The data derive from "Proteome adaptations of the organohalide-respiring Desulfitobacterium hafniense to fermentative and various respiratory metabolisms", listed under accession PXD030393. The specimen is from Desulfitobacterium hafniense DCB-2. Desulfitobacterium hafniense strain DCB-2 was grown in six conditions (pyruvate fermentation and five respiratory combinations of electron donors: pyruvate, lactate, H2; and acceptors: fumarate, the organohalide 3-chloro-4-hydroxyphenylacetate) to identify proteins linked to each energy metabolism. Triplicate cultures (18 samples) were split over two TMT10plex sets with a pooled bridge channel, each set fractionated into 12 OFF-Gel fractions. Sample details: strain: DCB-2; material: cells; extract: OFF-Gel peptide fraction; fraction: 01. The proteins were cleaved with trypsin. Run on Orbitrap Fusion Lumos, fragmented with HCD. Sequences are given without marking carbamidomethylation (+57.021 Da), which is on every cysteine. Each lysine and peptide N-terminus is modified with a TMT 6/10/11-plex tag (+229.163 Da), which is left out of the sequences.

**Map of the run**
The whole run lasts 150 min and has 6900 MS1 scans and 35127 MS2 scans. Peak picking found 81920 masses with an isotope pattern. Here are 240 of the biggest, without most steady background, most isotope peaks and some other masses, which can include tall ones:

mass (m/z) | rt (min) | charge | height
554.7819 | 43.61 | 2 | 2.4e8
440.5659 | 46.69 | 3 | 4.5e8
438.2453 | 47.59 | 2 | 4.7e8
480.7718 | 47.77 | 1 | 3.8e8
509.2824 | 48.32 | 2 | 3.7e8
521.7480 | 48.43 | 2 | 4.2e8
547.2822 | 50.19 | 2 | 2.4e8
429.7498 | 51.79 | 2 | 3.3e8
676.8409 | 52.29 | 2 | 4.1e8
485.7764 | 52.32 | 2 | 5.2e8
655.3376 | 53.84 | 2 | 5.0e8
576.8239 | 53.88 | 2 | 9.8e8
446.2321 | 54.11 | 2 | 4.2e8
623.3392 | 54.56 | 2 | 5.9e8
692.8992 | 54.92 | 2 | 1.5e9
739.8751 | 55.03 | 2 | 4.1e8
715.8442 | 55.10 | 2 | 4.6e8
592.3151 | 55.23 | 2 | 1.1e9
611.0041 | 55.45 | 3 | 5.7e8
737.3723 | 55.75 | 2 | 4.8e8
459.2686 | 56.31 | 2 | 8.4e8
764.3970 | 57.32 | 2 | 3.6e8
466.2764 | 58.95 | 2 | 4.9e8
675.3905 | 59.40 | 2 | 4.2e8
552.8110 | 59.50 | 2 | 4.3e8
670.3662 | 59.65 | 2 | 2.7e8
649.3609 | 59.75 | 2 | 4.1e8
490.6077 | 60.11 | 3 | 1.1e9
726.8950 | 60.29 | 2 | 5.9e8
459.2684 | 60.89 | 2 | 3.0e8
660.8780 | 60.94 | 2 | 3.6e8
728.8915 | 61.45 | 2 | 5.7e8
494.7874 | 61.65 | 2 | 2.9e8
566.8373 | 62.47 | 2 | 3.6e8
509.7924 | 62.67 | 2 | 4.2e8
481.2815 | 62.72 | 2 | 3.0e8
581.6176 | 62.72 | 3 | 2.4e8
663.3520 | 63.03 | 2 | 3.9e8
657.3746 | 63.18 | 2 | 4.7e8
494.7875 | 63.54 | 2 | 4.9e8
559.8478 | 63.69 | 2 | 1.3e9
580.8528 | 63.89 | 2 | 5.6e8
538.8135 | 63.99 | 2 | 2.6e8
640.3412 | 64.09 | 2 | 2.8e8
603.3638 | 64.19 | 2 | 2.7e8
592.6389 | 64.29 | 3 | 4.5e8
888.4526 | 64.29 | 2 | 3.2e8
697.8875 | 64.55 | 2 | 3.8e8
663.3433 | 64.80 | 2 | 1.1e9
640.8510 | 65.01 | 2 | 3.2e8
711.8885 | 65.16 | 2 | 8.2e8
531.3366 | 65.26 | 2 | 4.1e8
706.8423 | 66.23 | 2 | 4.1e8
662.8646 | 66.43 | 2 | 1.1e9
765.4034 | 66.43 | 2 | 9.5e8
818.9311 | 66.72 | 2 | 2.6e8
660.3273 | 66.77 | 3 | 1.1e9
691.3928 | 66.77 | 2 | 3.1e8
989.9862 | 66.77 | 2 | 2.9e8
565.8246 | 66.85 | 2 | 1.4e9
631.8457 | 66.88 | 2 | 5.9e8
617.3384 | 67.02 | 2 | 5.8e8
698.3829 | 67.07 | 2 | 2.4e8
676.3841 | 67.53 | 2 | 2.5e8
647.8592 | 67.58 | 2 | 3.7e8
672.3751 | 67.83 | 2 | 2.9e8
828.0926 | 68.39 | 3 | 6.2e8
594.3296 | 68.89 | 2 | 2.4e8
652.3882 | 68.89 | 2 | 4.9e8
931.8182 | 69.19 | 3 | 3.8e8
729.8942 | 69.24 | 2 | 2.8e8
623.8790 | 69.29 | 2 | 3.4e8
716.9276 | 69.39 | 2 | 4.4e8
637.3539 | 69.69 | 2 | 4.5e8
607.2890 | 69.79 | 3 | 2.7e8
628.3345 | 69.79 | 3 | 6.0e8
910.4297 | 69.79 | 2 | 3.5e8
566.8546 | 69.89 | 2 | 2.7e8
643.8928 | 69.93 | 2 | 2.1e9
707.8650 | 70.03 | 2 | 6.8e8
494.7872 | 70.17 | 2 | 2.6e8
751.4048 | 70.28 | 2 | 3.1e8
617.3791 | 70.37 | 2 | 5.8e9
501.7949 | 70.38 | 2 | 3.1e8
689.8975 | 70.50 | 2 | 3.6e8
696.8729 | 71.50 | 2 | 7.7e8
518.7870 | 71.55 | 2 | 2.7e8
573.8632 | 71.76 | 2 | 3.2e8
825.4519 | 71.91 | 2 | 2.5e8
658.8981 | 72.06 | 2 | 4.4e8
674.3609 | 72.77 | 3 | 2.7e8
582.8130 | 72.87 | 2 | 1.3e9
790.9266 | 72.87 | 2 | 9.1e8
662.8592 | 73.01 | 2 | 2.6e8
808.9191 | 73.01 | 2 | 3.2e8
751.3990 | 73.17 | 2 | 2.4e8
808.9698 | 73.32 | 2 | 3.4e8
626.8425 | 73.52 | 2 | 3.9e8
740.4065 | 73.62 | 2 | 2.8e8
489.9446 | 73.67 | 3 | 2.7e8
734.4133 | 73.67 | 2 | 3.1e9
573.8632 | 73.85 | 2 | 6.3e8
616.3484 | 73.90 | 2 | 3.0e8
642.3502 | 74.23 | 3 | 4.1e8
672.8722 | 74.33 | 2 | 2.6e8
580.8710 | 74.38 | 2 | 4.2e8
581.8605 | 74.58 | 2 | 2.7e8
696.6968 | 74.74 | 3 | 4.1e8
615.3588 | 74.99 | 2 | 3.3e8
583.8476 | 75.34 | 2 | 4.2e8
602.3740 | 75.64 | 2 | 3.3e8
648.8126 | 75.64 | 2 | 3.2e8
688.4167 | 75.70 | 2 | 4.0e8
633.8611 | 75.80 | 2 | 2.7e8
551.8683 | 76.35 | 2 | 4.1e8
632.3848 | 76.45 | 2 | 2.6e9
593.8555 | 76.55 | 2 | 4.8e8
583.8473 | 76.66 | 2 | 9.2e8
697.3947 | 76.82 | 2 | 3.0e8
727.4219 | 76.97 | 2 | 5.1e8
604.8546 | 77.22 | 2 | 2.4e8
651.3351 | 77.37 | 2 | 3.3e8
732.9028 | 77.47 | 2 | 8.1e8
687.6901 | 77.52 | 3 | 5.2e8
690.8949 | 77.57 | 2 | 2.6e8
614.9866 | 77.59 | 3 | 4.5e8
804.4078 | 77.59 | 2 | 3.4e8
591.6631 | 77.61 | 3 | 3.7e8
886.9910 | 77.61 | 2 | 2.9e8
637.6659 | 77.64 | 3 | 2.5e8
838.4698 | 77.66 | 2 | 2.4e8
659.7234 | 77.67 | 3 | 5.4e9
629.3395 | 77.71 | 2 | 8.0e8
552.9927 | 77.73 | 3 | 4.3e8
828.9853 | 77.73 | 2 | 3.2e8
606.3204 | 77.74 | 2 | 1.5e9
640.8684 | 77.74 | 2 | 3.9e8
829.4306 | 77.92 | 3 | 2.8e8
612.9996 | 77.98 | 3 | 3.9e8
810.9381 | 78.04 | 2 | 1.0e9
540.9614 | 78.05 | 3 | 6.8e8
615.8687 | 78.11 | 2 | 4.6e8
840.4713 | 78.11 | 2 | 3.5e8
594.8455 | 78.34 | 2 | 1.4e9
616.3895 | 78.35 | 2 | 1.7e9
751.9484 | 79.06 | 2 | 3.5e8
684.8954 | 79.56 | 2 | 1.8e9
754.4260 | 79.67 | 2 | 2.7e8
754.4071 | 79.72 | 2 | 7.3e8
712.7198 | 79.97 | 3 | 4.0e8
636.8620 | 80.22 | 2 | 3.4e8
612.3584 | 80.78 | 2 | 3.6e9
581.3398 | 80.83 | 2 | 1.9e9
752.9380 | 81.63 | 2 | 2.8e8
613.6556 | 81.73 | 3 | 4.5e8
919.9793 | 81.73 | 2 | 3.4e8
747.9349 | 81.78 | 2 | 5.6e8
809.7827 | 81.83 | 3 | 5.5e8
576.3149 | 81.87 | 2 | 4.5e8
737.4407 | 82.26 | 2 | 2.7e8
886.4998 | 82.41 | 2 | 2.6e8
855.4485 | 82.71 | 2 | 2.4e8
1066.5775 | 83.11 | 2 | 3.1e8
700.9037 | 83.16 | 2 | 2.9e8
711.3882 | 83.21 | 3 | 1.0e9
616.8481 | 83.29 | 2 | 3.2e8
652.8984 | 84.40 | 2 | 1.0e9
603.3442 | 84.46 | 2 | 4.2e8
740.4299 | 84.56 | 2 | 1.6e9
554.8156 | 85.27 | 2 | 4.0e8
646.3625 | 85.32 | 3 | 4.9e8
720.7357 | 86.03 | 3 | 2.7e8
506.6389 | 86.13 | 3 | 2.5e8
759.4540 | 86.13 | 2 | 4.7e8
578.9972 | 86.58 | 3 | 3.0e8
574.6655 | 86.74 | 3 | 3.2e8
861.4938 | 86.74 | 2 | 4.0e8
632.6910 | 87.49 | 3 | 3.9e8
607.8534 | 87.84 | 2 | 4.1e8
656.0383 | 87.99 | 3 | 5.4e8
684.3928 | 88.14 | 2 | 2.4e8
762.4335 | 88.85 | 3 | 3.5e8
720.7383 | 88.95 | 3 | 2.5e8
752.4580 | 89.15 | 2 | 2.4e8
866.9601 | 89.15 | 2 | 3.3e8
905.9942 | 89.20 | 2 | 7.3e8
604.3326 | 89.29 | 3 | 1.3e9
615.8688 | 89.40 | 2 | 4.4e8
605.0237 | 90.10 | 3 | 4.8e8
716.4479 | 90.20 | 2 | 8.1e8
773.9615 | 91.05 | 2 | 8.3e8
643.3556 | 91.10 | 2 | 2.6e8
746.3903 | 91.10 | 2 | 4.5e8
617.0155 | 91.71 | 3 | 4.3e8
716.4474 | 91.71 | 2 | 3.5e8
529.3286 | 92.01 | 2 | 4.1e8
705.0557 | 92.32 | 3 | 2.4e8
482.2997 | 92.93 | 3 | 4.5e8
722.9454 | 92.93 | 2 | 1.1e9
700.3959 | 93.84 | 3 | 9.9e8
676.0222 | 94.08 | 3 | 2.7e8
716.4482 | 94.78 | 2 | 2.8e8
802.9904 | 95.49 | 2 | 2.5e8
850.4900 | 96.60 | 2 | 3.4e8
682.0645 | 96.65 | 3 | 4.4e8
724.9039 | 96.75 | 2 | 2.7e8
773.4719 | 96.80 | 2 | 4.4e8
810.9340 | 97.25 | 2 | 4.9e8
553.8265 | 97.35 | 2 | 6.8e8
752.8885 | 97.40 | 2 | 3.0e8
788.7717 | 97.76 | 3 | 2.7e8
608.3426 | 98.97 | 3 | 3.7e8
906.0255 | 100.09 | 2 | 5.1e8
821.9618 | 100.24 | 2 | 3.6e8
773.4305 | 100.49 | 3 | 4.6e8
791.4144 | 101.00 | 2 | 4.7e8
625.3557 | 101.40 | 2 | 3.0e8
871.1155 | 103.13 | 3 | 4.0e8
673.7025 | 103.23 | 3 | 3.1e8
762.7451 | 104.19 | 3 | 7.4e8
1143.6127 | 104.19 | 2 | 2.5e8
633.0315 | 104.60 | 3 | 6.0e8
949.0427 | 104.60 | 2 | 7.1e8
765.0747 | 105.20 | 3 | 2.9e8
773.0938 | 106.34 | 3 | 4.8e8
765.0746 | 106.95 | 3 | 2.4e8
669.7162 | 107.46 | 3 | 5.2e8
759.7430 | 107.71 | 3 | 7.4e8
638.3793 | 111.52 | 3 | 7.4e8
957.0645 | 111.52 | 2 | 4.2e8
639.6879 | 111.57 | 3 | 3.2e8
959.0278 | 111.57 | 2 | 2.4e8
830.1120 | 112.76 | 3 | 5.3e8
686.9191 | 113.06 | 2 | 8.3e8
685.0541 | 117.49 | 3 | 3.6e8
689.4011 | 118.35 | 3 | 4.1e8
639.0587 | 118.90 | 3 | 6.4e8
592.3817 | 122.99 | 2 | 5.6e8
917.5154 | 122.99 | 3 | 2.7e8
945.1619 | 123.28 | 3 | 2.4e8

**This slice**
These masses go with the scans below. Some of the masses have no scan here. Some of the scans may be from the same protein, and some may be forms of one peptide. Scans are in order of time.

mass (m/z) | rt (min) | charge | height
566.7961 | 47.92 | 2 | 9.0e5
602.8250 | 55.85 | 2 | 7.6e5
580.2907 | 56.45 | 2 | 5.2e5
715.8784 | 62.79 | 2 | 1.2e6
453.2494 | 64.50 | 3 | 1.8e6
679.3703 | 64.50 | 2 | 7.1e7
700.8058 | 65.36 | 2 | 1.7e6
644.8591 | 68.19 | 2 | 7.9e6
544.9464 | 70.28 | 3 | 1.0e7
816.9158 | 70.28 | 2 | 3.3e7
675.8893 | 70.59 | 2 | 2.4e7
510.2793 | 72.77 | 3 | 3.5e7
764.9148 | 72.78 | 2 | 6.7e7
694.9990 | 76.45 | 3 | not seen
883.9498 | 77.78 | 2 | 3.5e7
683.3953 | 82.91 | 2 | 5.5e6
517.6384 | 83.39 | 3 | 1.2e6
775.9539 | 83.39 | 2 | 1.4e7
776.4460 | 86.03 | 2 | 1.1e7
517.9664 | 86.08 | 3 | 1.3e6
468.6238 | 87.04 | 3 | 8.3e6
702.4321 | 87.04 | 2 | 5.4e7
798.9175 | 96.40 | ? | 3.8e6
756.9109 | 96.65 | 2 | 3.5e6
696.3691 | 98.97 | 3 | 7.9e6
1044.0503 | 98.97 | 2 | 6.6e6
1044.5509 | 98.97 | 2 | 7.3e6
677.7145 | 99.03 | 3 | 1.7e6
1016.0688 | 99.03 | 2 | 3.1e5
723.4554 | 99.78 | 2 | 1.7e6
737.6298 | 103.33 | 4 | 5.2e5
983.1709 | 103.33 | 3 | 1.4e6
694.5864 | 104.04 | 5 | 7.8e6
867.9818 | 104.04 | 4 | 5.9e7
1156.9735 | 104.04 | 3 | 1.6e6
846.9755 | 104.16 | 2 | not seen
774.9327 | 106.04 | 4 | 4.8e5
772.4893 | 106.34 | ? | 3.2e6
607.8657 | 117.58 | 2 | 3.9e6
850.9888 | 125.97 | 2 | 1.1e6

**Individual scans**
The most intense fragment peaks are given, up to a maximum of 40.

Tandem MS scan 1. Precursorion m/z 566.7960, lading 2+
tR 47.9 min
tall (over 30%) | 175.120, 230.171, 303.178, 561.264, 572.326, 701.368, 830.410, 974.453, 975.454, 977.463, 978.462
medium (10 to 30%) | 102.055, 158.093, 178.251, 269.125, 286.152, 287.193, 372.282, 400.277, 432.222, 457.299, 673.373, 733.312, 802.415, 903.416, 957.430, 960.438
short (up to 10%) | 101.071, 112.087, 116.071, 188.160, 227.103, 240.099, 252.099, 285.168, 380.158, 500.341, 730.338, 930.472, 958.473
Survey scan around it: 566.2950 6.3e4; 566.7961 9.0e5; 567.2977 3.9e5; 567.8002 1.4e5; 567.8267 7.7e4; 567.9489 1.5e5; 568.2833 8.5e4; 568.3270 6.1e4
Labelled peaks: 175.120 = y1 | 303.178 = y2 | 432.222 = y3 | 561.264 = y4 | 733.312 = y6 | 287.193 = b1 | 400.277 = b2 | 457.299 = b3 | 572.326 = b4 | 701.368 = b5 | 830.410 = b6 | 958.473 = b7 | 158.093 = y1-NH3 | 285.168 = y2-H2O | 286.152 = y2-NH3 | 372.282 = a2 | 673.373 = a5 | 802.415 = a6 | 930.472 = a7 | 101.071 = Imm-Q | 102.055 = Imm-E | 112.087 = Imm-R-NH3 | 230.171 = cleaved tag
Top candidate: GIGDEEQR, 0.99
From: Putative 2-succinyl-6-hydroxy-2,4-cyclohexadiene-1-carboxylate synthase (menH, B8FTY9)

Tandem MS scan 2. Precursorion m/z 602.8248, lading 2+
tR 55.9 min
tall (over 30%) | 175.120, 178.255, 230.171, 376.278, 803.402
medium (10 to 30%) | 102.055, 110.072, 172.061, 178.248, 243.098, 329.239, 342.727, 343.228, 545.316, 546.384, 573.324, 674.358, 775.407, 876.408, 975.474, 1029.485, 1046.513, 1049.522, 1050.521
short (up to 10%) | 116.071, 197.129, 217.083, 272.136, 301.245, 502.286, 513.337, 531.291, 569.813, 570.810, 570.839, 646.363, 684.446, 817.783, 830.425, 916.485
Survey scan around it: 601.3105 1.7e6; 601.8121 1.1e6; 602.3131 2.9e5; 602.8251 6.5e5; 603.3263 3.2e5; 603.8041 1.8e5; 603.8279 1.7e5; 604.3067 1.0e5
Labelled peaks: 175.120 = y1 | 531.291 = y4 | 876.408 = y7 | 329.239 = b1 | 545.316 = b3 | 674.358 = b4 | 803.402 = b5 | 916.485 = b6 | 272.136 = y2-NH3 | 301.245 = a1 | 646.363 = a4 | 775.407 = a5 | 102.055 = Imm-E | 230.171 = cleaved tag
Top candidate: VSEEEINR, 0.99
From: Phosphodiester glycosidase domain-containing protein (Dhaf_4308, B8FUP3)

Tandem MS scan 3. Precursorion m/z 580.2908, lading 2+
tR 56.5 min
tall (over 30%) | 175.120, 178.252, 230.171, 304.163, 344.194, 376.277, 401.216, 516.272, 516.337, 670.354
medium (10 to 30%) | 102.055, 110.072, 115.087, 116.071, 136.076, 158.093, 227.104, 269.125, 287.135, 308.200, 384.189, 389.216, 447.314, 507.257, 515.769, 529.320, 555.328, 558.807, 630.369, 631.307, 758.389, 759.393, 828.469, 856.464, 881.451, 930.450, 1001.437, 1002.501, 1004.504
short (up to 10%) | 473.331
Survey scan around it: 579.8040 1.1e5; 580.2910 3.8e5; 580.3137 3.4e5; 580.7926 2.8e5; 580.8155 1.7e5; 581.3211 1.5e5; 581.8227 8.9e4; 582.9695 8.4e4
Labelled peaks: none
Top candidate: no peptide assigned

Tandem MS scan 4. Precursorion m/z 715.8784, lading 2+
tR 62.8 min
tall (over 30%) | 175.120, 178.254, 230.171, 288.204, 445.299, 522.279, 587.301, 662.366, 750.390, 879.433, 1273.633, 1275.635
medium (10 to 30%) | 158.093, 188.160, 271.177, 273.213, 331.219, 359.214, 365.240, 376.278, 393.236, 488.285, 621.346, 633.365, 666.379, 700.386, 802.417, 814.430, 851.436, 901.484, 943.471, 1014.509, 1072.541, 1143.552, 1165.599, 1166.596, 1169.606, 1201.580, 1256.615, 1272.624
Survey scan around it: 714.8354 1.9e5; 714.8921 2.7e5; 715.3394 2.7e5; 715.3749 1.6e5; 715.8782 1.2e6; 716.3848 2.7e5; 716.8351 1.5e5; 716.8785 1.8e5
Labelled peaks: 175.120 = y1 | 288.204 = y2 | 488.285 = y4 | 1072.541 = y9 | 359.214 = b1 | 587.301 = b3 | 700.386 = b4 | 814.430 = b5 | 943.471 = b6 | 1014.509 = b7 | 1143.552 = b8 | 158.093 = y1-NH3 | 271.177 = y2-NH3 | 331.219 = a1 | 230.171 = cleaved tag
Top candidate: ENNLNEAELR, 0.99
From: PAS modulated sigma54 specific transcriptional regulator, Fis family (Dhaf_1867, B8FQL8)

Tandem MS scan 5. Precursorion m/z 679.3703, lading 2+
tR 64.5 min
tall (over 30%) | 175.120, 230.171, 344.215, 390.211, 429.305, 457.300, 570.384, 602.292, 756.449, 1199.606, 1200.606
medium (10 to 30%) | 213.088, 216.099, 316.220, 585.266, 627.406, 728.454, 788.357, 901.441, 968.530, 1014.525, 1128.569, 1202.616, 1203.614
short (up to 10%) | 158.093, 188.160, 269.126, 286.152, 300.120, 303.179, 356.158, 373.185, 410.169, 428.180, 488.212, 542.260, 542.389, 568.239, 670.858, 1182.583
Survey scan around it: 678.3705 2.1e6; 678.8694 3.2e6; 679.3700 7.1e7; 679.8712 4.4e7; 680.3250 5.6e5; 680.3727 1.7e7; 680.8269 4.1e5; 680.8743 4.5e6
Labelled peaks: 175.120 = y1 | 303.179 = y2 | 390.211 = y3 | 602.292 = y5 | 788.357 = y7 | 901.441 = y8 | 1014.525 = y9 | 344.215 = b1 | 457.300 = b2 | 570.384 = b3 | 627.406 = b4 | 756.449 = b5 | 968.530 = b7 | 158.093 = y1-NH3 | 286.152 = y2-NH3 | 373.185 = y3-NH3 | 488.212 = y4-NH3 | 585.266 = y5-NH3 | 316.220 = a1 | 429.305 = a2 | 542.389 = a3 | 728.454 = a5 | 670.858 = p-NH3++ | 213.088 = internal PD | 216.099 = internal SQ | 300.120 = internal PDS | 428.180 = internal PDSQ | 230.171 = cleaved tag
Top candidate: NIIGEPDSQR, 0.99
From: aspartate kinase (Dhaf_3243, B8G1K9)

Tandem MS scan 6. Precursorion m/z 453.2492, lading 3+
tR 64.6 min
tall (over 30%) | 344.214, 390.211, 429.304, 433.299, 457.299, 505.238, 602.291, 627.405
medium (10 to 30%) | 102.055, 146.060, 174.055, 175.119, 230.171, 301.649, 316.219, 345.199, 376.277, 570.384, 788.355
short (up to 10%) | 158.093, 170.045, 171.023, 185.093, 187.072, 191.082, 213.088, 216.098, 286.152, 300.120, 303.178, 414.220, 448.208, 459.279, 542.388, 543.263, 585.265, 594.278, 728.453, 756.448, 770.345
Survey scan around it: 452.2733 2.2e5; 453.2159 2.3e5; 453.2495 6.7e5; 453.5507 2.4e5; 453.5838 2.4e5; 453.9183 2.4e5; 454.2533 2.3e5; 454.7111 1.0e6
The same neutral mass as scan 5, in a different charge state and at about the same time. The peaks in common include that scan's b3, b4, b5, y1, y2, y3, y5 and y7.
Labelled peaks: 175.119 = y1 | 303.178 = y2 | 390.211 = y3 | 505.238 = y4 | 602.291 = y5 | 301.649 = y5++ | 788.355 = y7 | 344.214 = b1 | 457.299 = b2 | 570.384 = b3 | 627.405 = b4 | 756.448 = b5 | 158.093 = y1-NH3 | 286.152 = y2-NH3 | 585.265 = y5-NH3 | 770.345 = y7-H2O | 316.219 = a1 | 429.304 = a2 | 542.388 = a3 | 728.453 = a5 | 185.093 = internal PD-CO | 187.072 = internal GE | 213.088 = internal PD | 216.098 = internal SQ | 300.120 = internal PDS | 102.055 = Imm-E | 230.171 = cleaved tag
Top candidate: NIIGEPDSQR, 0.99
From: aspartate kinase (Dhaf_3243, B8G1K9)

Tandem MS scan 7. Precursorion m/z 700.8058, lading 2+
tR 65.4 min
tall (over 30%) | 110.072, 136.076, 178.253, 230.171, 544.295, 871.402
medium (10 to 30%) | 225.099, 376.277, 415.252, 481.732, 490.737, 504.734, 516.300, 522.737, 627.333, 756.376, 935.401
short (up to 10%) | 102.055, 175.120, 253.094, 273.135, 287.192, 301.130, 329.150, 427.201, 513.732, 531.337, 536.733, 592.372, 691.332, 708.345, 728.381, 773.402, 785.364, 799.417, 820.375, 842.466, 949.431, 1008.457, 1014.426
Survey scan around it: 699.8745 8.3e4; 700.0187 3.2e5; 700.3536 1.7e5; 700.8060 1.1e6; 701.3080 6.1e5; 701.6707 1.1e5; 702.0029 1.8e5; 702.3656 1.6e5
Labelled peaks: 329.150 = y2 | 287.192 = b1 | 415.252 = b2 | 544.295 = b3 | 691.332 = b4 | 820.375 = b5 | 935.401 = b6 | 536.733 = b7++ | 627.333 = b4-CH4SO | 756.376 = b5-CH4SO | 871.402 = b6-CH4SO | 1008.457 = b7-CH4SO | 516.300 = a3 | 102.055 = Imm-E | 110.072 = Imm-H | 136.076 = Imm-Y | 230.171 = cleaved tag
Top candidate: GQEM[+15.9949]EDHYF, 0.99
From: Glutamine synthetase catalytic region (Dhaf_1327, B8G265)

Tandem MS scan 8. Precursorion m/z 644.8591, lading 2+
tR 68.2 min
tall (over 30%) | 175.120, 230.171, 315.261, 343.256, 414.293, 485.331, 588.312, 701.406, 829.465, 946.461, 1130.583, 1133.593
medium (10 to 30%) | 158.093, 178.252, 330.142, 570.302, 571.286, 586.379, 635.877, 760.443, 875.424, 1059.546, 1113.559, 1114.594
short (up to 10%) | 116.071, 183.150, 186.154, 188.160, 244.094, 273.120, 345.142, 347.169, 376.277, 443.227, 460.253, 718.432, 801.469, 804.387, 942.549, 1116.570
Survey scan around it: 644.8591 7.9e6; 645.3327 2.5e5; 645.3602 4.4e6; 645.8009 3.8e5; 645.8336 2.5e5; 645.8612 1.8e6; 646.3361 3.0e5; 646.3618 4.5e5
Labelled peaks: 175.120 = y1 | 347.169 = y3 | 460.253 = y4 | 588.312 = y5 | 804.387 = y7 | 875.424 = y8 | 946.461 = y9 | 343.256 = b1 | 414.293 = b2 | 485.331 = b3 | 586.379 = b4 | 701.406 = b5 | 829.465 = b6 | 942.549 = b7 | 1114.594 = b9 | 158.093 = y1-NH3 | 273.120 = y2-NH3 | 330.142 = y3-NH3 | 443.227 = y4-NH3 | 570.302 = y5-H2O | 571.286 = y5-NH3 | 315.261 = a1 | 801.469 = a6 | 244.094 = internal DQ | 345.142 = internal TDQ | 230.171 = cleaved tag
Top candidate: LAATDQLGDR, 0.99
From: Phosphodiester glycosidase domain-containing protein (Dhaf_4308, B8FUP3)

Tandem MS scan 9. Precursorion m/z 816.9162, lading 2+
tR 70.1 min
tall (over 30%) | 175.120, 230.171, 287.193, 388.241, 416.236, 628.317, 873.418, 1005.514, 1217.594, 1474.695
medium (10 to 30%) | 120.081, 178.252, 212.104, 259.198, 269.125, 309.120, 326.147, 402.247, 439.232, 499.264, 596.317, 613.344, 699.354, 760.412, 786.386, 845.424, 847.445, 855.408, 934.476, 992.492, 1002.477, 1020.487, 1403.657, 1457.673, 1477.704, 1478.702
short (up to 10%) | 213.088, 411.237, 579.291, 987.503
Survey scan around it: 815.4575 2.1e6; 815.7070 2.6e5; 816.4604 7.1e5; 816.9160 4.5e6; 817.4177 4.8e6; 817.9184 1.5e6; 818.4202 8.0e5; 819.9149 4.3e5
Labelled peaks: 175.120 = y1 | 402.247 = y4 | 613.344 = y6 | 760.412 = y7 | 847.445 = y8 | 934.476 = y9 | 1005.514 = y10 | 1217.594 = y12 | 287.193 = b1 | 416.236 = b2 | 628.317 = b4 | 699.354 = b5 | 786.386 = b6 | 873.418 = b7 | 1020.487 = b8 | 499.264 = y5-NH3 | 596.317 = y6-NH3 | 987.503 = y10-H2O | 855.408 = b7-H2O | 1002.477 = b8-H2O | 259.198 = a1 | 388.241 = a2 | 845.424 = a7 | 992.492 = a8 | 212.104 = internal PN | 213.088 = internal PD | 269.125 = internal PNG | 326.147 = internal PNGG | 439.232 = internal PNGGI | 120.081 = Imm-F | 230.171 = cleaved tag
Top candidate: GEPDASSFPNGGIR, 0.99
From: Glutamine synthetase catalytic region (Dhaf_1327, B8G265)

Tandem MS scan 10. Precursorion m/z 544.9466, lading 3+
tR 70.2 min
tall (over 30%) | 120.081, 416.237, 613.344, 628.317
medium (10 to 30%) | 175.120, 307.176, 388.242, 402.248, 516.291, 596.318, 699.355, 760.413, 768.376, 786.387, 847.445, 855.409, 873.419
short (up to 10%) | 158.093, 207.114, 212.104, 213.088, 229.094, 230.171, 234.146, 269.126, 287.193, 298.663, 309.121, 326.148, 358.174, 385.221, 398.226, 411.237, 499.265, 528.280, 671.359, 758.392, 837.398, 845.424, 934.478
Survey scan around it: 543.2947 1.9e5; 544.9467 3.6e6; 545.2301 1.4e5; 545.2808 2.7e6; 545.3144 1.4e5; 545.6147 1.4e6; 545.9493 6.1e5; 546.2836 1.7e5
Same neutral mass as scan 9, at another charge and at about the same time. Recurring here: that scan's b6, b7, y1, y4, y6, y7, y8 and y9.
Labelled peaks: 175.120 = y1 | 402.248 = y4 | 516.291 = y5 | 613.344 = y6 | 307.176 = y6++ | 760.413 = y7 | 847.445 = y8 | 934.478 = y9 | 287.193 = b1 | 416.237 = b2 | 628.317 = b4 | 699.355 = b5 | 786.387 = b6 | 873.419 = b7 | 158.093 = y1-NH3 | 385.221 = y4-NH3 | 499.265 = y5-NH3 | 596.318 = y6-NH3 | 298.663 = y6-NH3++ | 398.226 = b2-H2O | 768.376 = b6-H2O | 855.409 = b7-H2O | 388.242 = a2 | 671.359 = a5 | 758.392 = a6 | 845.424 = a7 | 212.104 = internal PN | 213.088 = internal PD | 229.094 = internal NGG | 269.126 = internal PNG | 326.148 = internal PNGG | 120.081 = Imm-F | 230.171 = cleaved tag
Top candidate: GEPDASSFPNGGIR, 0.99
From: Glutamine synthetase catalytic region (Dhaf_1327, B8G265)

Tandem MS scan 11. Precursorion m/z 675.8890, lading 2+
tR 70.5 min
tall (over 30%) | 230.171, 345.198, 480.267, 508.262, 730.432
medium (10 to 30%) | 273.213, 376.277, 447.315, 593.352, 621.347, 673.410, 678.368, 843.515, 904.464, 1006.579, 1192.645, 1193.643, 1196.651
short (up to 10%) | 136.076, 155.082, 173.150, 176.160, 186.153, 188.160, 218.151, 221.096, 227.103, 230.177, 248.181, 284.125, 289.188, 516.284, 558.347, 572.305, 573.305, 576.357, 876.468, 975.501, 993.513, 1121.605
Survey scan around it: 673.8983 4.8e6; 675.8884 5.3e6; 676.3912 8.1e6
Labelled peaks: 376.277 = y1 | 447.315 = y2 | 576.357 = y3 | 673.410 = y4 | 730.432 = y5 | 843.515 = y6 | 1006.579 = y7 | 345.198 = b1 | 508.262 = b2 | 621.347 = b3 | 678.368 = b4 | 904.464 = b6 | 975.501 = b7 | 558.347 = y3-H2O | 480.267 = a2 | 593.352 = a3 | 876.468 = a6 | 155.082 = internal GP | 227.103 = internal PE | 284.125 = internal GPE | 136.076 = Imm-Y | 230.171 = cleaved tag
Top candidate: DYIGPEAK, 0.99
From: aspartate kinase (Dhaf_3243, B8G1K9)

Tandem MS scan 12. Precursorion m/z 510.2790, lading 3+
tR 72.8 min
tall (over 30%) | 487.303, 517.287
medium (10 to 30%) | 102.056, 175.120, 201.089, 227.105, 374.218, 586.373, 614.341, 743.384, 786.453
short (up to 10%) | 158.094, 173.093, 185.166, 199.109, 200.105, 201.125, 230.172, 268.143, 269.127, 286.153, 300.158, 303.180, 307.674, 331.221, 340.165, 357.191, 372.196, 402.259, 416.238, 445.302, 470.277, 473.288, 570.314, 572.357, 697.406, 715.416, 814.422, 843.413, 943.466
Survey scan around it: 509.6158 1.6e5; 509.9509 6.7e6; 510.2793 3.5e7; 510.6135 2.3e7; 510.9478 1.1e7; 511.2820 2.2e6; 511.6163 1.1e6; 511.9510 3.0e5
Labelled peaks: 175.120 = y1 | 303.180 = y2 | 374.218 = y3 | 487.303 = y4 | 586.373 = y5 | 715.416 = y6 | 786.453 = y7 | 331.221 = b1 | 402.259 = b2 | 517.287 = b3 | 614.341 = b4 | 743.384 = b5 | 814.422 = b6 | 943.466 = b7 | 158.094 = y1-NH3 | 286.153 = y2-NH3 | 357.191 = y3-NH3 | 470.277 = y4-NH3 | 697.406 = y6-H2O | 173.093 = internal EA-CO | 199.109 = internal PE-CO | 200.105 = internal AQ | 201.089 = internal EA | 227.105 = internal PE | 300.158 = internal AEV | 102.056 = Imm-E | 230.172 = cleaved tag
Top candidate: TADPEAEVLAQR, 0.99
From: Glutamine synthetase catalytic region (Dhaf_1327, B8G265)
Probable co-eluting peptide: GEPGTGDIVQAVR, 3+, precursor 509.95. Ions: 416.238 = b2 | 473.288 = y4 | 570.314 = b4 | 572.357 = y5 | 843.413 = b7

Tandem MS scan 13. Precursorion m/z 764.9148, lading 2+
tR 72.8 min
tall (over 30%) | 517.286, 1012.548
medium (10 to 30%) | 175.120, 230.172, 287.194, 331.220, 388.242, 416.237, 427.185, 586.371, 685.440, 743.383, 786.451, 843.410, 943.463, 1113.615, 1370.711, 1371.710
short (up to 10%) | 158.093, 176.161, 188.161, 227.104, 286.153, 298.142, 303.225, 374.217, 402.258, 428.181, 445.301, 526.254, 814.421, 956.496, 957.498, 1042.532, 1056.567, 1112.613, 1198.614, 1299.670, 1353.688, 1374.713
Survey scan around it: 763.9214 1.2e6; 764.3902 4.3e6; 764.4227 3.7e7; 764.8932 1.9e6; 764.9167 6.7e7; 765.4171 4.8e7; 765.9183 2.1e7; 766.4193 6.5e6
The same neutral mass as scan 12, at another charge and at about the same time. The peaks in common include that scan's b3, b5, b6, b7, y1, y3, y5 and y7.
Labelled peaks: 175.120 = y1 | 374.217 = y3 | 586.371 = y5 | 786.451 = y7 | 1012.548 = y9 | 1198.614 = y11 | 331.220 = b1 | 402.258 = b2 | 517.286 = b3 | 743.383 = b5 | 814.421 = b6 | 943.463 = b7 | 1042.532 = b8 | 158.093 = y1-NH3 | 286.153 = y2-NH3 | 303.225 = a1 | 227.104 = internal PE | 298.142 = internal PEA | 427.185 = internal PEAE | 526.254 = internal PEAEV | 230.172 = cleaved tag
Top candidate: TADPEAEVLAQR, 0.99
From: Glutamine synthetase catalytic region (Dhaf_1327, B8G265)
Probable co-eluting peptide: GEPGTGDIVQAVR, 2+, precursor 764.42. Ions: 416.237 = b2 | 685.440 = y6 | 843.410 = b7 | 956.496 = b8 | 1112.613 = y11

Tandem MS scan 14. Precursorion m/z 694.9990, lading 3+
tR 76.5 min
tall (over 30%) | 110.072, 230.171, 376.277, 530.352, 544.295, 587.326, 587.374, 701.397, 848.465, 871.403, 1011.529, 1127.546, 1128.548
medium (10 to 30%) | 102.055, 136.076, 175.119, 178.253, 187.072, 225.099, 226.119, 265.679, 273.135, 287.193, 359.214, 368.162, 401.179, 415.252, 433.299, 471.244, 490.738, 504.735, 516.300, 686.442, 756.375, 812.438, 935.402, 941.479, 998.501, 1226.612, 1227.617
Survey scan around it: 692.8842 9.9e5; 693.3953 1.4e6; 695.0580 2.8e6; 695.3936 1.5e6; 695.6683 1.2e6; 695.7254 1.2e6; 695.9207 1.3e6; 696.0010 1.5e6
Relative to scan 7, the neutral mass is about 682.38 Da heavier. Recurring here: that scan's b1, b2, b3 and b6. Shifted by that mass: scan 7's y2 to 1011.529 (y8 here).
Labelled peaks: 175.119 = y1 | 701.397 = y6 | 848.465 = y7 | 1011.529 = y8 | 287.193 = b1 | 415.252 = b2 | 544.295 = b3 | 935.402 = b6 | 401.179 = y3-NH3 | 756.375 = b5-CH4SO | 871.403 = b6-CH4SO | 516.300 = a3 | 368.162 = internal YFG | 102.055 = Imm-E | 110.072 = Imm-H | 136.076 = Imm-Y | 230.171 = cleaved tag
Top candidate: GQEM[+15.9949]EDHYFGIINER, 0.99
From: Glutamine synthetase catalytic region (Dhaf_1327, B8G265)

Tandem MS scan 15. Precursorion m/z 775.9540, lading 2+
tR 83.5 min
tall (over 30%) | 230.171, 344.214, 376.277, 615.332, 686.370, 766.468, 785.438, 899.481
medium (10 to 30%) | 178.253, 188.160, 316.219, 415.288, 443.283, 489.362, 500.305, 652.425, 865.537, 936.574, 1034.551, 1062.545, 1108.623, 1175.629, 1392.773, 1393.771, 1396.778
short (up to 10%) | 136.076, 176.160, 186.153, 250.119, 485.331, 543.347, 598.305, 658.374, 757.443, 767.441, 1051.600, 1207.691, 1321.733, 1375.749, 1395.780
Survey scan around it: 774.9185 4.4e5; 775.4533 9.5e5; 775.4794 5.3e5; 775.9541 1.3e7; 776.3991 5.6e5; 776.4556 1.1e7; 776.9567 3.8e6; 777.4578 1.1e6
Labelled peaks: 376.277 = y1 | 489.362 = y2 | 652.425 = y3 | 766.468 = y4 | 865.537 = y5 | 936.574 = y6 | 1051.600 = y7 | 1108.623 = y8 | 1207.691 = y9 | 344.214 = b1 | 443.283 = b2 | 500.305 = b3 | 615.332 = b4 | 686.370 = b5 | 785.438 = b6 | 899.481 = b7 | 1062.545 = b8 | 1175.629 = b9 | 598.305 = b4-NH3 | 316.219 = a1 | 415.288 = a2 | 658.374 = a5 | 757.443 = a6 | 1034.551 = a8 | 767.441 = p-NH3++ | 136.076 = Imm-Y | 230.171 = cleaved tag
Top candidate: NVGDAVNYIK, 0.99
From: Acyl carrier protein (acpP, B8FRS2)

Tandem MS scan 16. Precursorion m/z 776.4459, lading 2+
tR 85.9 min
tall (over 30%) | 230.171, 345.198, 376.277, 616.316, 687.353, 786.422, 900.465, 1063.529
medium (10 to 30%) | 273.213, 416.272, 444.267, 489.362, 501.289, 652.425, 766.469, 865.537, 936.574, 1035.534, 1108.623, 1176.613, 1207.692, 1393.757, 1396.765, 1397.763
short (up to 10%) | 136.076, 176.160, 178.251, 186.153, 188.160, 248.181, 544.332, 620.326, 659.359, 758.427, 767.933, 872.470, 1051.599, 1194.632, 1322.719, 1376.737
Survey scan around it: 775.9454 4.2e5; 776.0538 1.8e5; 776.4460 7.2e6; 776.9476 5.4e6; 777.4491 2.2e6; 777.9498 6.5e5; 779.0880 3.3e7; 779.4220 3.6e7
Compared with scan 15, the neutral mass is about 0.98 Da heavier. The peaks in common include that scan's y2, y3, y4, y5, y6, y7, y8 and y9. Shifted by that mass: that scan's b1 to 345.198, b2 to 444.267, b3 to 501.289, b4 to 616.316, b5 to 687.353.
Labelled peaks: 376.277 = y1 | 489.362 = y2 | 652.425 = y3 | 766.469 = y4 | 865.537 = y5 | 936.574 = y6 | 1051.599 = y7 | 1108.623 = y8 | 1207.692 = y9 | 345.198 = b1 | 444.267 = b2 | 501.289 = b3 | 616.316 = b4 | 687.353 = b5 | 786.422 = b6 | 900.465 = b7 | 1063.529 = b8 | 1176.613 = b9 | 416.272 = a2 | 659.359 = a5 | 758.427 = a6 | 872.470 = a7 | 1035.534 = a8 | 767.933 = p-NH3++ | 136.076 = Imm-Y | 230.171 = cleaved tag
Top candidate: N[+0.9840]VGDAVNYIK, 0.99
From: Acyl carrier protein (acpP, B8FRS2)

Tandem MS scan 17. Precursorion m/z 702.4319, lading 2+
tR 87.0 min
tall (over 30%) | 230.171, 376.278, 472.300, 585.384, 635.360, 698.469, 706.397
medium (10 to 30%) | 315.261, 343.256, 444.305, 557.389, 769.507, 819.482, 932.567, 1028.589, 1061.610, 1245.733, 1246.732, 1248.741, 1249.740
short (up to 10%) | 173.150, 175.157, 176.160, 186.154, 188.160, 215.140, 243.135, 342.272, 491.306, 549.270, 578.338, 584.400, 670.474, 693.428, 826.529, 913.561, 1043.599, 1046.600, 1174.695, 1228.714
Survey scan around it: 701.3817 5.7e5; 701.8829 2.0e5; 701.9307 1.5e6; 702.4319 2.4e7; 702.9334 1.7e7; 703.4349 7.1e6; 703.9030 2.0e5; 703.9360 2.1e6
Labelled peaks: 376.278 = y1 | 491.306 = y2 | 578.338 = y3 | 635.360 = y4 | 706.397 = y5 | 819.482 = y6 | 932.567 = y7 | 1061.610 = y8 | 343.256 = b1 | 472.300 = b2 | 585.384 = b3 | 698.469 = b4 | 769.507 = b5 | 826.529 = b6 | 913.561 = b7 | 1028.589 = b8 | 1043.599 = y8-H2O | 315.261 = a1 | 444.305 = a2 | 557.389 = a3 | 670.474 = a4 | 693.428 = p-H2O++ | 215.140 = internal EI-CO | 243.135 = internal EI | 230.171 = cleaved tag
Top candidate: IEIIAGSDK, 0.99
From: aspartate kinase (Dhaf_3243, B8G1K9)

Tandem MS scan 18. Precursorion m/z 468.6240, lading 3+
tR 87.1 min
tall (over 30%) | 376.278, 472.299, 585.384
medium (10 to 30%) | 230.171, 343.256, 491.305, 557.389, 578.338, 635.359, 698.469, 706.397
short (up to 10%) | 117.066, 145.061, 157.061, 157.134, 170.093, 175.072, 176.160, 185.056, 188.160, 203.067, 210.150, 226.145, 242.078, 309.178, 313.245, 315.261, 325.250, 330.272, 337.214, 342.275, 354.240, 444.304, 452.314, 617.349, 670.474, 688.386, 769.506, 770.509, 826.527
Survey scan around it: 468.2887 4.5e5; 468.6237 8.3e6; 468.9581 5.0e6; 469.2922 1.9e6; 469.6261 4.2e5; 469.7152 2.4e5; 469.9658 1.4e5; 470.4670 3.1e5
The same neutral mass as scan 17, at another charge and at about the same time. Shared peaks include scan 17's b4, b5, b6, y1, y2, y3, y4 and y5.
Labelled peaks: 376.278 = y1 | 491.305 = y2 | 578.338 = y3 | 635.359 = y4 | 706.397 = y5 | 343.256 = b1 | 472.299 = b2 | 585.384 = b3 | 698.469 = b4 | 769.506 = b5 | 826.527 = b6 | 617.349 = y4-H2O | 309.178 = y4-H2O++ | 688.386 = y5-H2O | 315.261 = a1 | 444.304 = a2 | 557.389 = a3 | 670.474 = a4 | 117.066 = internal GS-CO | 145.061 = internal GS | 175.072 = internal SD-CO | 185.056 = internal SD-H2O | 203.067 = internal SD | 230.171 = cleaved tag
Top candidate: IEIIAGSDK, 0.99
From: aspartate kinase (Dhaf_3243, B8G1K9)

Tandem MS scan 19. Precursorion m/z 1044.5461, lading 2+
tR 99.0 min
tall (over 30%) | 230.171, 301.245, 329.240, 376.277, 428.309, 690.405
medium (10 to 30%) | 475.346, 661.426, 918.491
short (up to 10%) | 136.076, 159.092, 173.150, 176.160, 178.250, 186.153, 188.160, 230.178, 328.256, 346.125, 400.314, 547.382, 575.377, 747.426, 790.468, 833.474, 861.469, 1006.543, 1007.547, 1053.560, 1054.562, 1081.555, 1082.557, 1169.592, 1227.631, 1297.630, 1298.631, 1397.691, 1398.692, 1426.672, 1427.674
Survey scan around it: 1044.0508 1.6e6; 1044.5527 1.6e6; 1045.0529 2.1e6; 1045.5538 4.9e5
Labelled peaks: 376.277 = y1 | 475.346 = y2 | 661.426 = y3 | 790.468 = y4 | 1006.543 = y6 | 1397.691 = y10 | 329.240 = b1 | 428.309 = b2 | 575.377 = b3 | 690.405 = b4 | 747.426 = b5 | 861.469 = b6 | 918.491 = b7 | 1081.555 = b8 | 1297.630 = b10 | 1426.672 = b11 | 301.245 = a1 | 400.314 = a2 | 547.382 = a3 | 833.474 = a6 | 1053.560 = a8 | 346.125 = internal SEE | 136.076 = Imm-Y | 159.092 = Imm-W | 230.171 = cleaved tag | 1007.547 = y6 isotope | 1054.562 = a8 isotope | 1082.557 = b8 isotope | 1298.631 = b10 isotope | 1398.692 = y10 isotope | 1427.674 = b11 isotope
Top candidate: VVFDGNGYSEEWVK via the M+1 peak, 0.90
From: Glutamine synthetase catalytic region (Dhaf_1327, B8G265)

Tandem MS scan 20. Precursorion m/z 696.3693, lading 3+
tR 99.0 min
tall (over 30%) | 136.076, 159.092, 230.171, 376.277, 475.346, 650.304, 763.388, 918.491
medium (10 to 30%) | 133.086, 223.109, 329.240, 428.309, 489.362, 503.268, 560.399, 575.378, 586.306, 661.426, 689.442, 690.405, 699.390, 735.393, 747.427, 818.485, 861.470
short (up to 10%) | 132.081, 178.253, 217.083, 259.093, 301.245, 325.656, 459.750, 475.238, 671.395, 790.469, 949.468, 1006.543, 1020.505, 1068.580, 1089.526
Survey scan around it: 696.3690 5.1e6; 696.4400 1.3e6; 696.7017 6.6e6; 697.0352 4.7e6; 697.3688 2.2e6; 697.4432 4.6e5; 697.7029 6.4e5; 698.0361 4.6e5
Labelled peaks: 376.277 = y1 | 475.346 = y2 | 661.426 = y3 | 790.469 = y4 | 1006.543 = y6 | 329.240 = b1 | 428.309 = b2 | 575.378 = b3 | 690.405 = b4 | 747.427 = b5 | 861.470 = b6 | 918.491 = b7 | 301.245 = a1 | 217.083 = internal SE | 259.093 = internal EE | 136.076 = Imm-Y | 159.092 = Imm-W | 230.171 = cleaved tag
Top candidate: VVFDGNGYSEEWVK, 0.99
From: Glutamine synthetase catalytic region (Dhaf_1327, B8G265)

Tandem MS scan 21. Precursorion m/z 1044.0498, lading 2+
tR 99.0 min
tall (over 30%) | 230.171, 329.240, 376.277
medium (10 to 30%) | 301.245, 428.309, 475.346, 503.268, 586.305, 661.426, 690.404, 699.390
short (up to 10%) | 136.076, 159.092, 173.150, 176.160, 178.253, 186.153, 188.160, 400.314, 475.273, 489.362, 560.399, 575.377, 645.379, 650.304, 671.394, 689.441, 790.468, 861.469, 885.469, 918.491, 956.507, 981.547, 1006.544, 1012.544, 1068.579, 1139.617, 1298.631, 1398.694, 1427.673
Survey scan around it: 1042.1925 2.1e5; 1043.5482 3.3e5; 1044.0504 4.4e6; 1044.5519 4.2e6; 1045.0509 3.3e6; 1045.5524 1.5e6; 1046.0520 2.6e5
The same neutral mass as scan 20, in a different charge state and at about the same time. Recurring here: that scan's b4, b6, b7, y1, y2, y3, y4 and y6.
Labelled peaks: 376.277 = y1 | 475.346 = y2 | 661.426 = y3 | 790.468 = y4 | 1006.544 = y6 | 329.240 = b1 | 428.309 = b2 | 575.377 = b3 | 690.404 = b4 | 861.469 = b6 | 918.491 = b7 | 301.245 = a1 | 400.314 = a2 | 136.076 = Imm-Y | 159.092 = Imm-W | 230.171 = cleaved tag
Top candidate: VVFDGNGYSEEWVK, 0.99
From: Glutamine synthetase catalytic region (Dhaf_1327, B8G265)

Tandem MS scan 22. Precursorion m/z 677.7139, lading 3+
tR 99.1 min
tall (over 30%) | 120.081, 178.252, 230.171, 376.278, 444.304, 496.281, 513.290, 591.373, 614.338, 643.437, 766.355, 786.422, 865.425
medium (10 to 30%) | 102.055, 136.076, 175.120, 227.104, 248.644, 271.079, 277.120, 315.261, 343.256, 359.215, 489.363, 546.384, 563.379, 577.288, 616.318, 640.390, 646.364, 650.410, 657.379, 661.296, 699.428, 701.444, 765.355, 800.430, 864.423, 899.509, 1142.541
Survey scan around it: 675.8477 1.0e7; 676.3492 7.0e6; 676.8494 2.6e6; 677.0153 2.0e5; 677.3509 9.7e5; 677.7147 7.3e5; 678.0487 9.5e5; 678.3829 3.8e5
Labelled peaks: 376.278 = y1 | 489.363 = y2 | 546.384 = y3 | 643.437 = y4 | 359.215 = b1 | 657.379 = b4 | 786.422 = b5 | 899.509 = b6 | 444.304 = a2 | 102.055 = Imm-E | 230.171 = cleaved tag
Top candidate: EIGQELM[+15.9949]DLNPGIK, 0.99
From: Putative 2-succinyl-6-hydroxy-2,4-cyclohexadiene-1-carboxylate synthase (menH, B8FTY9)

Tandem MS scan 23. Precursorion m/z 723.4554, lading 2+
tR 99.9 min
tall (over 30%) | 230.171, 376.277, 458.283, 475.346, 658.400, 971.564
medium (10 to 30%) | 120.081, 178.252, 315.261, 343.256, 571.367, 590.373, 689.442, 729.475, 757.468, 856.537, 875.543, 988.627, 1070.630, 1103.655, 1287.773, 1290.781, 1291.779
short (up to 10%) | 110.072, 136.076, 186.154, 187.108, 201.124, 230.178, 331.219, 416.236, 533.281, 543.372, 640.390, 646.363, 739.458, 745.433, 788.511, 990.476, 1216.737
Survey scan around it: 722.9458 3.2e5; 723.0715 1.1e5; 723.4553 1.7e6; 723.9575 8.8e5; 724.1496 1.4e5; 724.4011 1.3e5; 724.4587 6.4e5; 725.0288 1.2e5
Labelled peaks: 376.277 = y1 | 475.346 = y2 | 590.373 = y3 | 689.442 = y4 | 788.511 = y5 | 875.543 = y6 | 988.627 = y7 | 1103.655 = y8 | 343.256 = b1 | 458.283 = b2 | 571.367 = b3 | 658.400 = b4 | 757.468 = b5 | 856.537 = b6 | 971.564 = b7 | 1070.630 = b8 | 640.390 = b4-H2O | 739.458 = b5-H2O | 315.261 = a1 | 543.372 = a3 | 729.475 = a5 | 187.108 = internal SV | 201.124 = internal IS | 230.171 = cleaved tag
Top candidate: LDISVVDVK, 0.99
From: YviE (Dhaf_4193, B8FTV8)

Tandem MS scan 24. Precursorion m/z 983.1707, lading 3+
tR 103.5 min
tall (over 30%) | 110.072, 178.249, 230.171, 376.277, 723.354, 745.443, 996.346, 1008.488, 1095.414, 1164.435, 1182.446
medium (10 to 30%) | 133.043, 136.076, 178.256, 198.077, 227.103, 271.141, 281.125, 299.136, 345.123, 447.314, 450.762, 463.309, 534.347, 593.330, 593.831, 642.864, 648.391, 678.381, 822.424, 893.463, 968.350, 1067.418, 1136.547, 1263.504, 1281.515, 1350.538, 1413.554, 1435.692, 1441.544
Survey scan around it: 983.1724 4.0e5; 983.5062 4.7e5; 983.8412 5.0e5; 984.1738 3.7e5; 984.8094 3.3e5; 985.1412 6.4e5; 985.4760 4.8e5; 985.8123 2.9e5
Labelled peaks: 376.277 = y1 | 463.309 = y2 | 534.347 = y3 | 648.391 = y4 | 745.443 = y5 | 723.354 = b4 | 822.424 = b5 | 893.463 = b6 | 1008.488 = b7 | 1136.547 = b8 | 1435.692 = b11 | 110.072 = Imm-H | 136.076 = Imm-Y | 230.171 = cleaved tag
Top candidate: TNYDVADQLADIGM[+15.9949]EAIHPNASK, 0.85 / TNYDVADQLADIGMEAIH[+15.9949]PNASK, 0.10
Too few site-determining ions to place the modification firmly.
From: aspartate kinase (Dhaf_3243, B8G1K9)

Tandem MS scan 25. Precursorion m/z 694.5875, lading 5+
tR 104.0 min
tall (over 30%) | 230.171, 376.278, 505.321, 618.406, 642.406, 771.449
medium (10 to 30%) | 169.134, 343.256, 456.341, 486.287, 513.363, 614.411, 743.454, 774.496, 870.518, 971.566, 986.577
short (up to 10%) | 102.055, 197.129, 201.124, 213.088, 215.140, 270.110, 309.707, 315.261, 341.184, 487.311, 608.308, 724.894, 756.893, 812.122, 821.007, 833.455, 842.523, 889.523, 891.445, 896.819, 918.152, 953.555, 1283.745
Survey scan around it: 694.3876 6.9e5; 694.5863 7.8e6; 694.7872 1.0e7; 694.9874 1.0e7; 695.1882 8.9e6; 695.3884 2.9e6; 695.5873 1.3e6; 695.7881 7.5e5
Labelled peaks: 376.278 = y1 | 505.321 = y2 | 618.406 = y3 | 309.707 = y3++ | 774.496 = y5 | 889.523 = y6 | 986.577 = y7 | 1283.745 = y10 | 821.007 = y11++ | 833.455 = y18+++ | 343.256 = b1 | 456.341 = b2 | 513.363 = b3 | 642.406 = b4 | 771.449 = b5 | 870.518 = b6 | 971.566 = b7 | 918.152 = b21+++ | 487.311 = y2-H2O | 953.555 = b7-H2O | 315.261 = a1 | 614.411 = a4 | 743.454 = a5 | 842.523 = a6 | 169.134 = internal PV-CO | 197.129 = internal PV | 201.124 = internal VT | 213.088 = internal PD | 270.110 = internal PDG | 102.055 = Imm-E | 230.171 = cleaved tag
Top candidate: ILGEEVTPVFM[+15.9949]DHDKPSLPDGVLEK, 0.99
From: Cobalamin (Vitamin B12) biosynthesis CbiX protein (Dhaf_1302, B8G240)

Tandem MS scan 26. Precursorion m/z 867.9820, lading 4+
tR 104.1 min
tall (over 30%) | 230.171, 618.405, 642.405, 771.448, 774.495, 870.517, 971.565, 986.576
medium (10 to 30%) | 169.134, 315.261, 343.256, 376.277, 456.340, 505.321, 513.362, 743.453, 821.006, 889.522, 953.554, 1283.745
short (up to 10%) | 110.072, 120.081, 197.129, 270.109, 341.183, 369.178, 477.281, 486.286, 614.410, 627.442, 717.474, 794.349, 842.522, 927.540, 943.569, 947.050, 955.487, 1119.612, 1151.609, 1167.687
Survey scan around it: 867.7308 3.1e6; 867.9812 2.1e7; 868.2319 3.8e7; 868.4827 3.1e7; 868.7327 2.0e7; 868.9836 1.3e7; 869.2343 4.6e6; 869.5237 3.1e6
The same neutral mass as scan 25, in a different charge state and at about the same time. Recurring here: scan 25's y1, y2, y3, y5, y6, y7, y10 and y11++.
Labelled peaks: 376.277 = y1 | 505.321 = y2 | 618.405 = y3 | 717.474 = y4 | 774.495 = y5 | 889.522 = y6 | 986.576 = y7 | 1283.745 = y10 | 821.006 = y11++ | 947.050 = y13++ | 1151.609 = y16++ | 343.256 = b1 | 456.340 = b2 | 513.362 = b3 | 642.405 = b4 | 771.448 = b5 | 870.517 = b6 | 971.565 = b7 | 1167.687 = b9 | 1119.612 = y16-CH4SO++ | 953.554 = b7-H2O | 315.261 = a1 | 614.410 = a4 | 743.453 = a5 | 842.522 = a6 | 943.569 = a7 | 169.134 = internal PV-CO | 197.129 = internal PV | 270.109 = internal PDG | 369.178 = internal PDGV | 110.072 = Imm-H | 120.081 = Imm-F | 230.171 = cleaved tag
Top candidate: ILGEEVTPVFM[+15.9949]DHDKPSLPDGVLEK, 0.99
From: Cobalamin (Vitamin B12) biosynthesis CbiX protein (Dhaf_1302, B8G240)

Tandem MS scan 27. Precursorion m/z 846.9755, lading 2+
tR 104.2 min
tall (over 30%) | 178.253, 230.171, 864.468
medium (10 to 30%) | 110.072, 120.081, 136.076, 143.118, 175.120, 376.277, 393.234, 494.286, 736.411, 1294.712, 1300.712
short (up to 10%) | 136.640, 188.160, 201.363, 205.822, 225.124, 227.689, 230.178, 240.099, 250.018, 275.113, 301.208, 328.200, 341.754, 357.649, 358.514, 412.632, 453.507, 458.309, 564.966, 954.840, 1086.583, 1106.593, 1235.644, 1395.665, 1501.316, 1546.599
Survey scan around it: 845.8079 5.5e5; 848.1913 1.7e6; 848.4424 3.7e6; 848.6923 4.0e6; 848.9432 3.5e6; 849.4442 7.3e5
Labelled peaks: 175.120 = y1 | 458.309 = y4 | 1086.583 = y9 | 1300.712 = y11 | 393.234 = b1 | 494.286 = b2 | 736.411 = b4 | 864.468 = b5 | 1106.593 = b7 | 1235.644 = b8 | 328.200 = y3-NH3 | 136.076 = Imm-Y | 230.171 = cleaved tag
Top candidate: YTLEQIEELGIR, 0.99
From: Phosphodiester glycosidase domain-containing protein (Dhaf_4308, B8FUP3)

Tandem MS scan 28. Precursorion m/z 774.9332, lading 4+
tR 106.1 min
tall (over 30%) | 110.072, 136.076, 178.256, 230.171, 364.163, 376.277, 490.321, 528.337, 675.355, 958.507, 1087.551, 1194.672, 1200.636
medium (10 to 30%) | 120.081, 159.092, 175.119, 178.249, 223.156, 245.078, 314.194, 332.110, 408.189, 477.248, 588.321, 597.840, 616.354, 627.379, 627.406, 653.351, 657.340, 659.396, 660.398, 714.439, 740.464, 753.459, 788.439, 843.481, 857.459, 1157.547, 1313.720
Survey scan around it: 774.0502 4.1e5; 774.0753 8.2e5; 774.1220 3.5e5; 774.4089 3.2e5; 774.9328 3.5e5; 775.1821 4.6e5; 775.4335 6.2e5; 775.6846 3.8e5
Labelled peaks: 376.277 = y1 | 490.321 = y2 | 627.379 = y3 | 314.194 = y3++ | 740.464 = y4 | 1194.672 = y8 | 597.840 = y8++ | 528.337 = b3 | 627.406 = b4 | 714.439 = b5 | 843.481 = b6 | 958.507 = b7 | 1087.551 = b8 | 1200.636 = b9 | 1313.720 = b10 | 245.078 = internal ED | 332.110 = internal SED | 364.163 = internal PEH | 477.248 = internal LPEH | 110.072 = Imm-H | 230.171 = cleaved tag
Top candidate: ALNVSEDELILPEHLPDEIIHNK, 0.99
From: PAS modulated sigma54 specific transcriptional regulator, Fis family (Dhaf_1867, B8FQL8)

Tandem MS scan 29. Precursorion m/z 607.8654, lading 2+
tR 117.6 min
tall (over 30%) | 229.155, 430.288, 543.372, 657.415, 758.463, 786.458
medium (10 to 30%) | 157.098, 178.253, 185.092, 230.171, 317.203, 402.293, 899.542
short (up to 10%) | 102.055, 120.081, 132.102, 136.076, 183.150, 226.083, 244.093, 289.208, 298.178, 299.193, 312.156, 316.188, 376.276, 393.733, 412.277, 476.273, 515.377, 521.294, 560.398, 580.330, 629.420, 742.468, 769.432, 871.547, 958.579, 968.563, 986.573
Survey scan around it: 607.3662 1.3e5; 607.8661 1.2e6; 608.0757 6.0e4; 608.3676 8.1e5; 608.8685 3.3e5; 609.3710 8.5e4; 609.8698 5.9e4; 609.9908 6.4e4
Labelled peaks: 132.102 = y1 | 229.155 = y2 | 316.188 = y3 | 317.203 = b1 | 430.288 = b2 | 543.372 = b3 | 657.415 = b4 | 786.458 = b5 | 899.542 = b6 | 986.573 = b7 | 298.178 = y3-H2O | 412.277 = b2-H2O | 769.432 = b5-NH3 | 968.563 = b7-H2O | 289.208 = a1 | 402.293 = a2 | 515.377 = a3 | 629.420 = a4 | 758.463 = a5 | 871.547 = a6 | 958.579 = a7 | 157.098 = internal SP-CO | 185.092 = internal SP | 226.083 = internal NE-H2O | 244.093 = internal NE | 102.055 = Imm-E | 230.171 = cleaved tag
Top candidate: SLLNEISPL, 0.99
From: Glutamine synthetase catalytic region (Dhaf_1327, B8G265)

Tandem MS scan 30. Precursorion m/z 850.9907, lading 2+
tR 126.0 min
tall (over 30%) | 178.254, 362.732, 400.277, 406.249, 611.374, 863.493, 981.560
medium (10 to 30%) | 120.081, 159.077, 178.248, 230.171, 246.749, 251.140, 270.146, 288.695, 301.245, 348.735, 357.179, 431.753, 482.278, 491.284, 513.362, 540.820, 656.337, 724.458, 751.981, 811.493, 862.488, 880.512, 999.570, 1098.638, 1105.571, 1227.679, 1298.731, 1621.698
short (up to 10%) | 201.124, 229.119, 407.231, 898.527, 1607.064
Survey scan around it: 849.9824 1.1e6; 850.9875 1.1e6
Labelled peaks: 400.277 = b2 | 611.374 = b4 | 724.458 = b5 | 811.493 = b6 | 898.527 = b7 | 999.570 = b8 | 1098.638 = b9 | 1227.679 = b10 | 1298.731 = b11 | 880.512 = b7-H2O | 981.560 = b8-H2O | 230.171 = cleaved tag
Top candidate: GLPNLSSTVEAISAL, 0.99
From: Glutamine synthetase catalytic region (Dhaf_1327, B8G265)

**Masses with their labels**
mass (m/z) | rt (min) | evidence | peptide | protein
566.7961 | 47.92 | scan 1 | GIGDEEQR | menH
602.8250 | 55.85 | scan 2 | VSEEEINR | Phosphodiester glycosidase domain-containing protein (B8FUP3)
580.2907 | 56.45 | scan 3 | unassigned | -
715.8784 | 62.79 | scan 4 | ENNLNEAELR | PAS modulated sigma54 specific transcriptional regulator, Fis family (B8FQL8)
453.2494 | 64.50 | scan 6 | NIIGEPDSQR | aspartate kinase (B8G1K9)
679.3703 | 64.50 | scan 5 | NIIGEPDSQR | aspartate kinase (B8G1K9)
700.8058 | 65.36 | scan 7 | GQEM[+15.9949]EDHYF | Glutamine synthetase catalytic region (B8G265)
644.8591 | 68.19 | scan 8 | LAATDQLGDR | Phosphodiester glycosidase domain-containing protein (B8FUP3)
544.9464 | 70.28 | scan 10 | GEPDASSFPNGGIR | Glutamine synthetase catalytic region (B8G265)
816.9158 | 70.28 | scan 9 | GEPDASSFPNGGIR | Glutamine synthetase catalytic region (B8G265)
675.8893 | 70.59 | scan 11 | DYIGPEAK | aspartate kinase (B8G1K9)
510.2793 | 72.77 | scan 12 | TADPEAEVLAQR | Glutamine synthetase catalytic region (B8G265)
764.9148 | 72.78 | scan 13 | TADPEAEVLAQR | Glutamine synthetase catalytic region (B8G265)
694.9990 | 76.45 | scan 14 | GQEM[+15.9949]EDHYFGIINER | Glutamine synthetase catalytic region (B8G265)
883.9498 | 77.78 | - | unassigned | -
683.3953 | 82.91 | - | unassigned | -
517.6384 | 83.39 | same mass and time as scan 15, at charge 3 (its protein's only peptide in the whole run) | NVGDAVNYIK | acpP (rests on one peptide)
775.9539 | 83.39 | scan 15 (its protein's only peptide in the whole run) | NVGDAVNYIK | acpP (rests on one peptide)
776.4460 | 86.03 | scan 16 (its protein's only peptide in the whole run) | N[+0.9840]VGDAVNYIK | acpP (rests on one peptide)
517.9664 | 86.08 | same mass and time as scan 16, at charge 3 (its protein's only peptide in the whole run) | N[+0.9840]VGDAVNYIK | acpP (rests on one peptide)
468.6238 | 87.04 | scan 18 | IEIIAGSDK | aspartate kinase (B8G1K9)
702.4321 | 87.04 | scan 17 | IEIIAGSDK | aspartate kinase (B8G1K9)
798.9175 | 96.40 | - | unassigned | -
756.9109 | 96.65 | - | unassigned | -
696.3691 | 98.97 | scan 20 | VVFDGNGYSEEWVK | Glutamine synthetase catalytic region (B8G265)
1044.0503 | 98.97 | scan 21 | VVFDGNGYSEEWVK | Glutamine synthetase catalytic region (B8G265)
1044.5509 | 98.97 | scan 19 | VVFDGNGYSEEWVK via the M+1 peak | Glutamine synthetase catalytic region (B8G265)
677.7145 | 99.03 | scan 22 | EIGQELM[+15.9949]DLNPGIK | menH
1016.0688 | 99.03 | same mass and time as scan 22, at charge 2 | EIGQELM[+15.9949]DLNPGIK | menH
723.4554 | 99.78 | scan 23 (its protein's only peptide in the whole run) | LDISVVDVK | YviE (B8FTV8) (rests on one peptide)
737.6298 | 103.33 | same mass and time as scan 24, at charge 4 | TNYDVADQLADIGM[+15.9949]EAIHPNASK (site uncertain) | aspartate kinase (B8G1K9)
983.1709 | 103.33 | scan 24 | TNYDVADQLADIGM[+15.9949]EAIHPNASK (site uncertain) | aspartate kinase (B8G1K9)
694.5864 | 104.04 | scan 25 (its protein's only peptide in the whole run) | ILGEEVTPVFM[+15.9949]DHDKPSLPDGVLEK | Cobalamin (Vitamin B12) biosynthesis CbiX protein (B8G240) (rests on one peptide)
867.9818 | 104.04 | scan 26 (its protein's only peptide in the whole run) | ILGEEVTPVFM[+15.9949]DHDKPSLPDGVLEK | Cobalamin (Vitamin B12) biosynthesis CbiX protein (B8G240) (rests on one peptide)
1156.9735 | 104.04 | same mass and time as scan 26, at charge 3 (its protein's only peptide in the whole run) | ILGEEVTPVFM[+15.9949]DHDKPSLPDGVLEK | Cobalamin (Vitamin B12) biosynthesis CbiX protein (B8G240) (rests on one peptide)
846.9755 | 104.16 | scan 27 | YTLEQIEELGIR | Phosphodiester glycosidase domain-containing protein (B8FUP3)
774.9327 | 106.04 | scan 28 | ALNVSEDELILPEHLPDEIIHNK | PAS modulated sigma54 specific transcriptional regulator, Fis family (B8FQL8)
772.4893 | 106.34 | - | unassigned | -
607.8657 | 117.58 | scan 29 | SLLNEISPL | Glutamine synthetase catalytic region (B8G265)
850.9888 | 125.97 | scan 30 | GLPNLSSTVEAISAL | Glutamine synthetase catalytic region (B8G265)

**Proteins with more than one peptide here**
- Scans 1 and 22: 2 peptides of Putative 2-succinyl-6-hydroxy-2,4-cyclohexadiene-1-carboxylate synthase (menH, B8FTY9). These scans cover residues 117-124 and 221-234 of its 267 residues.
- Scans 2, 8 and 27: 3 peptides of Phosphodiester glycosidase domain-containing protein (Dhaf_4308, B8FUP3). These scans cover residues 81-88, 145-154 and 223-234 of its 350 residues.
- Scans 4 and 28: 2 peptides of PAS modulated sigma54 specific transcriptional regulator, Fis family (Dhaf_1867, B8FQL8). These scans cover residues 601-623 and 639-648 of its 697 residues.
- Scans 5, 6, 11, 17, 18 and 24: 4 peptides of aspartate kinase (Dhaf_3243, B8G1K9). These scans cover residues 21-30, 259-281 and 308-324 of its 460 residues.
- Scans 7, 9, 10, 12, 13, 14, 19, 20, 21, 29 and 30: 7 peptides of Glutamine synthetase catalytic region (Dhaf_1327, B8G265). These scans cover residues 99-112, 225-239, 503-516, 522-536 and 606-626 of its 697 residues.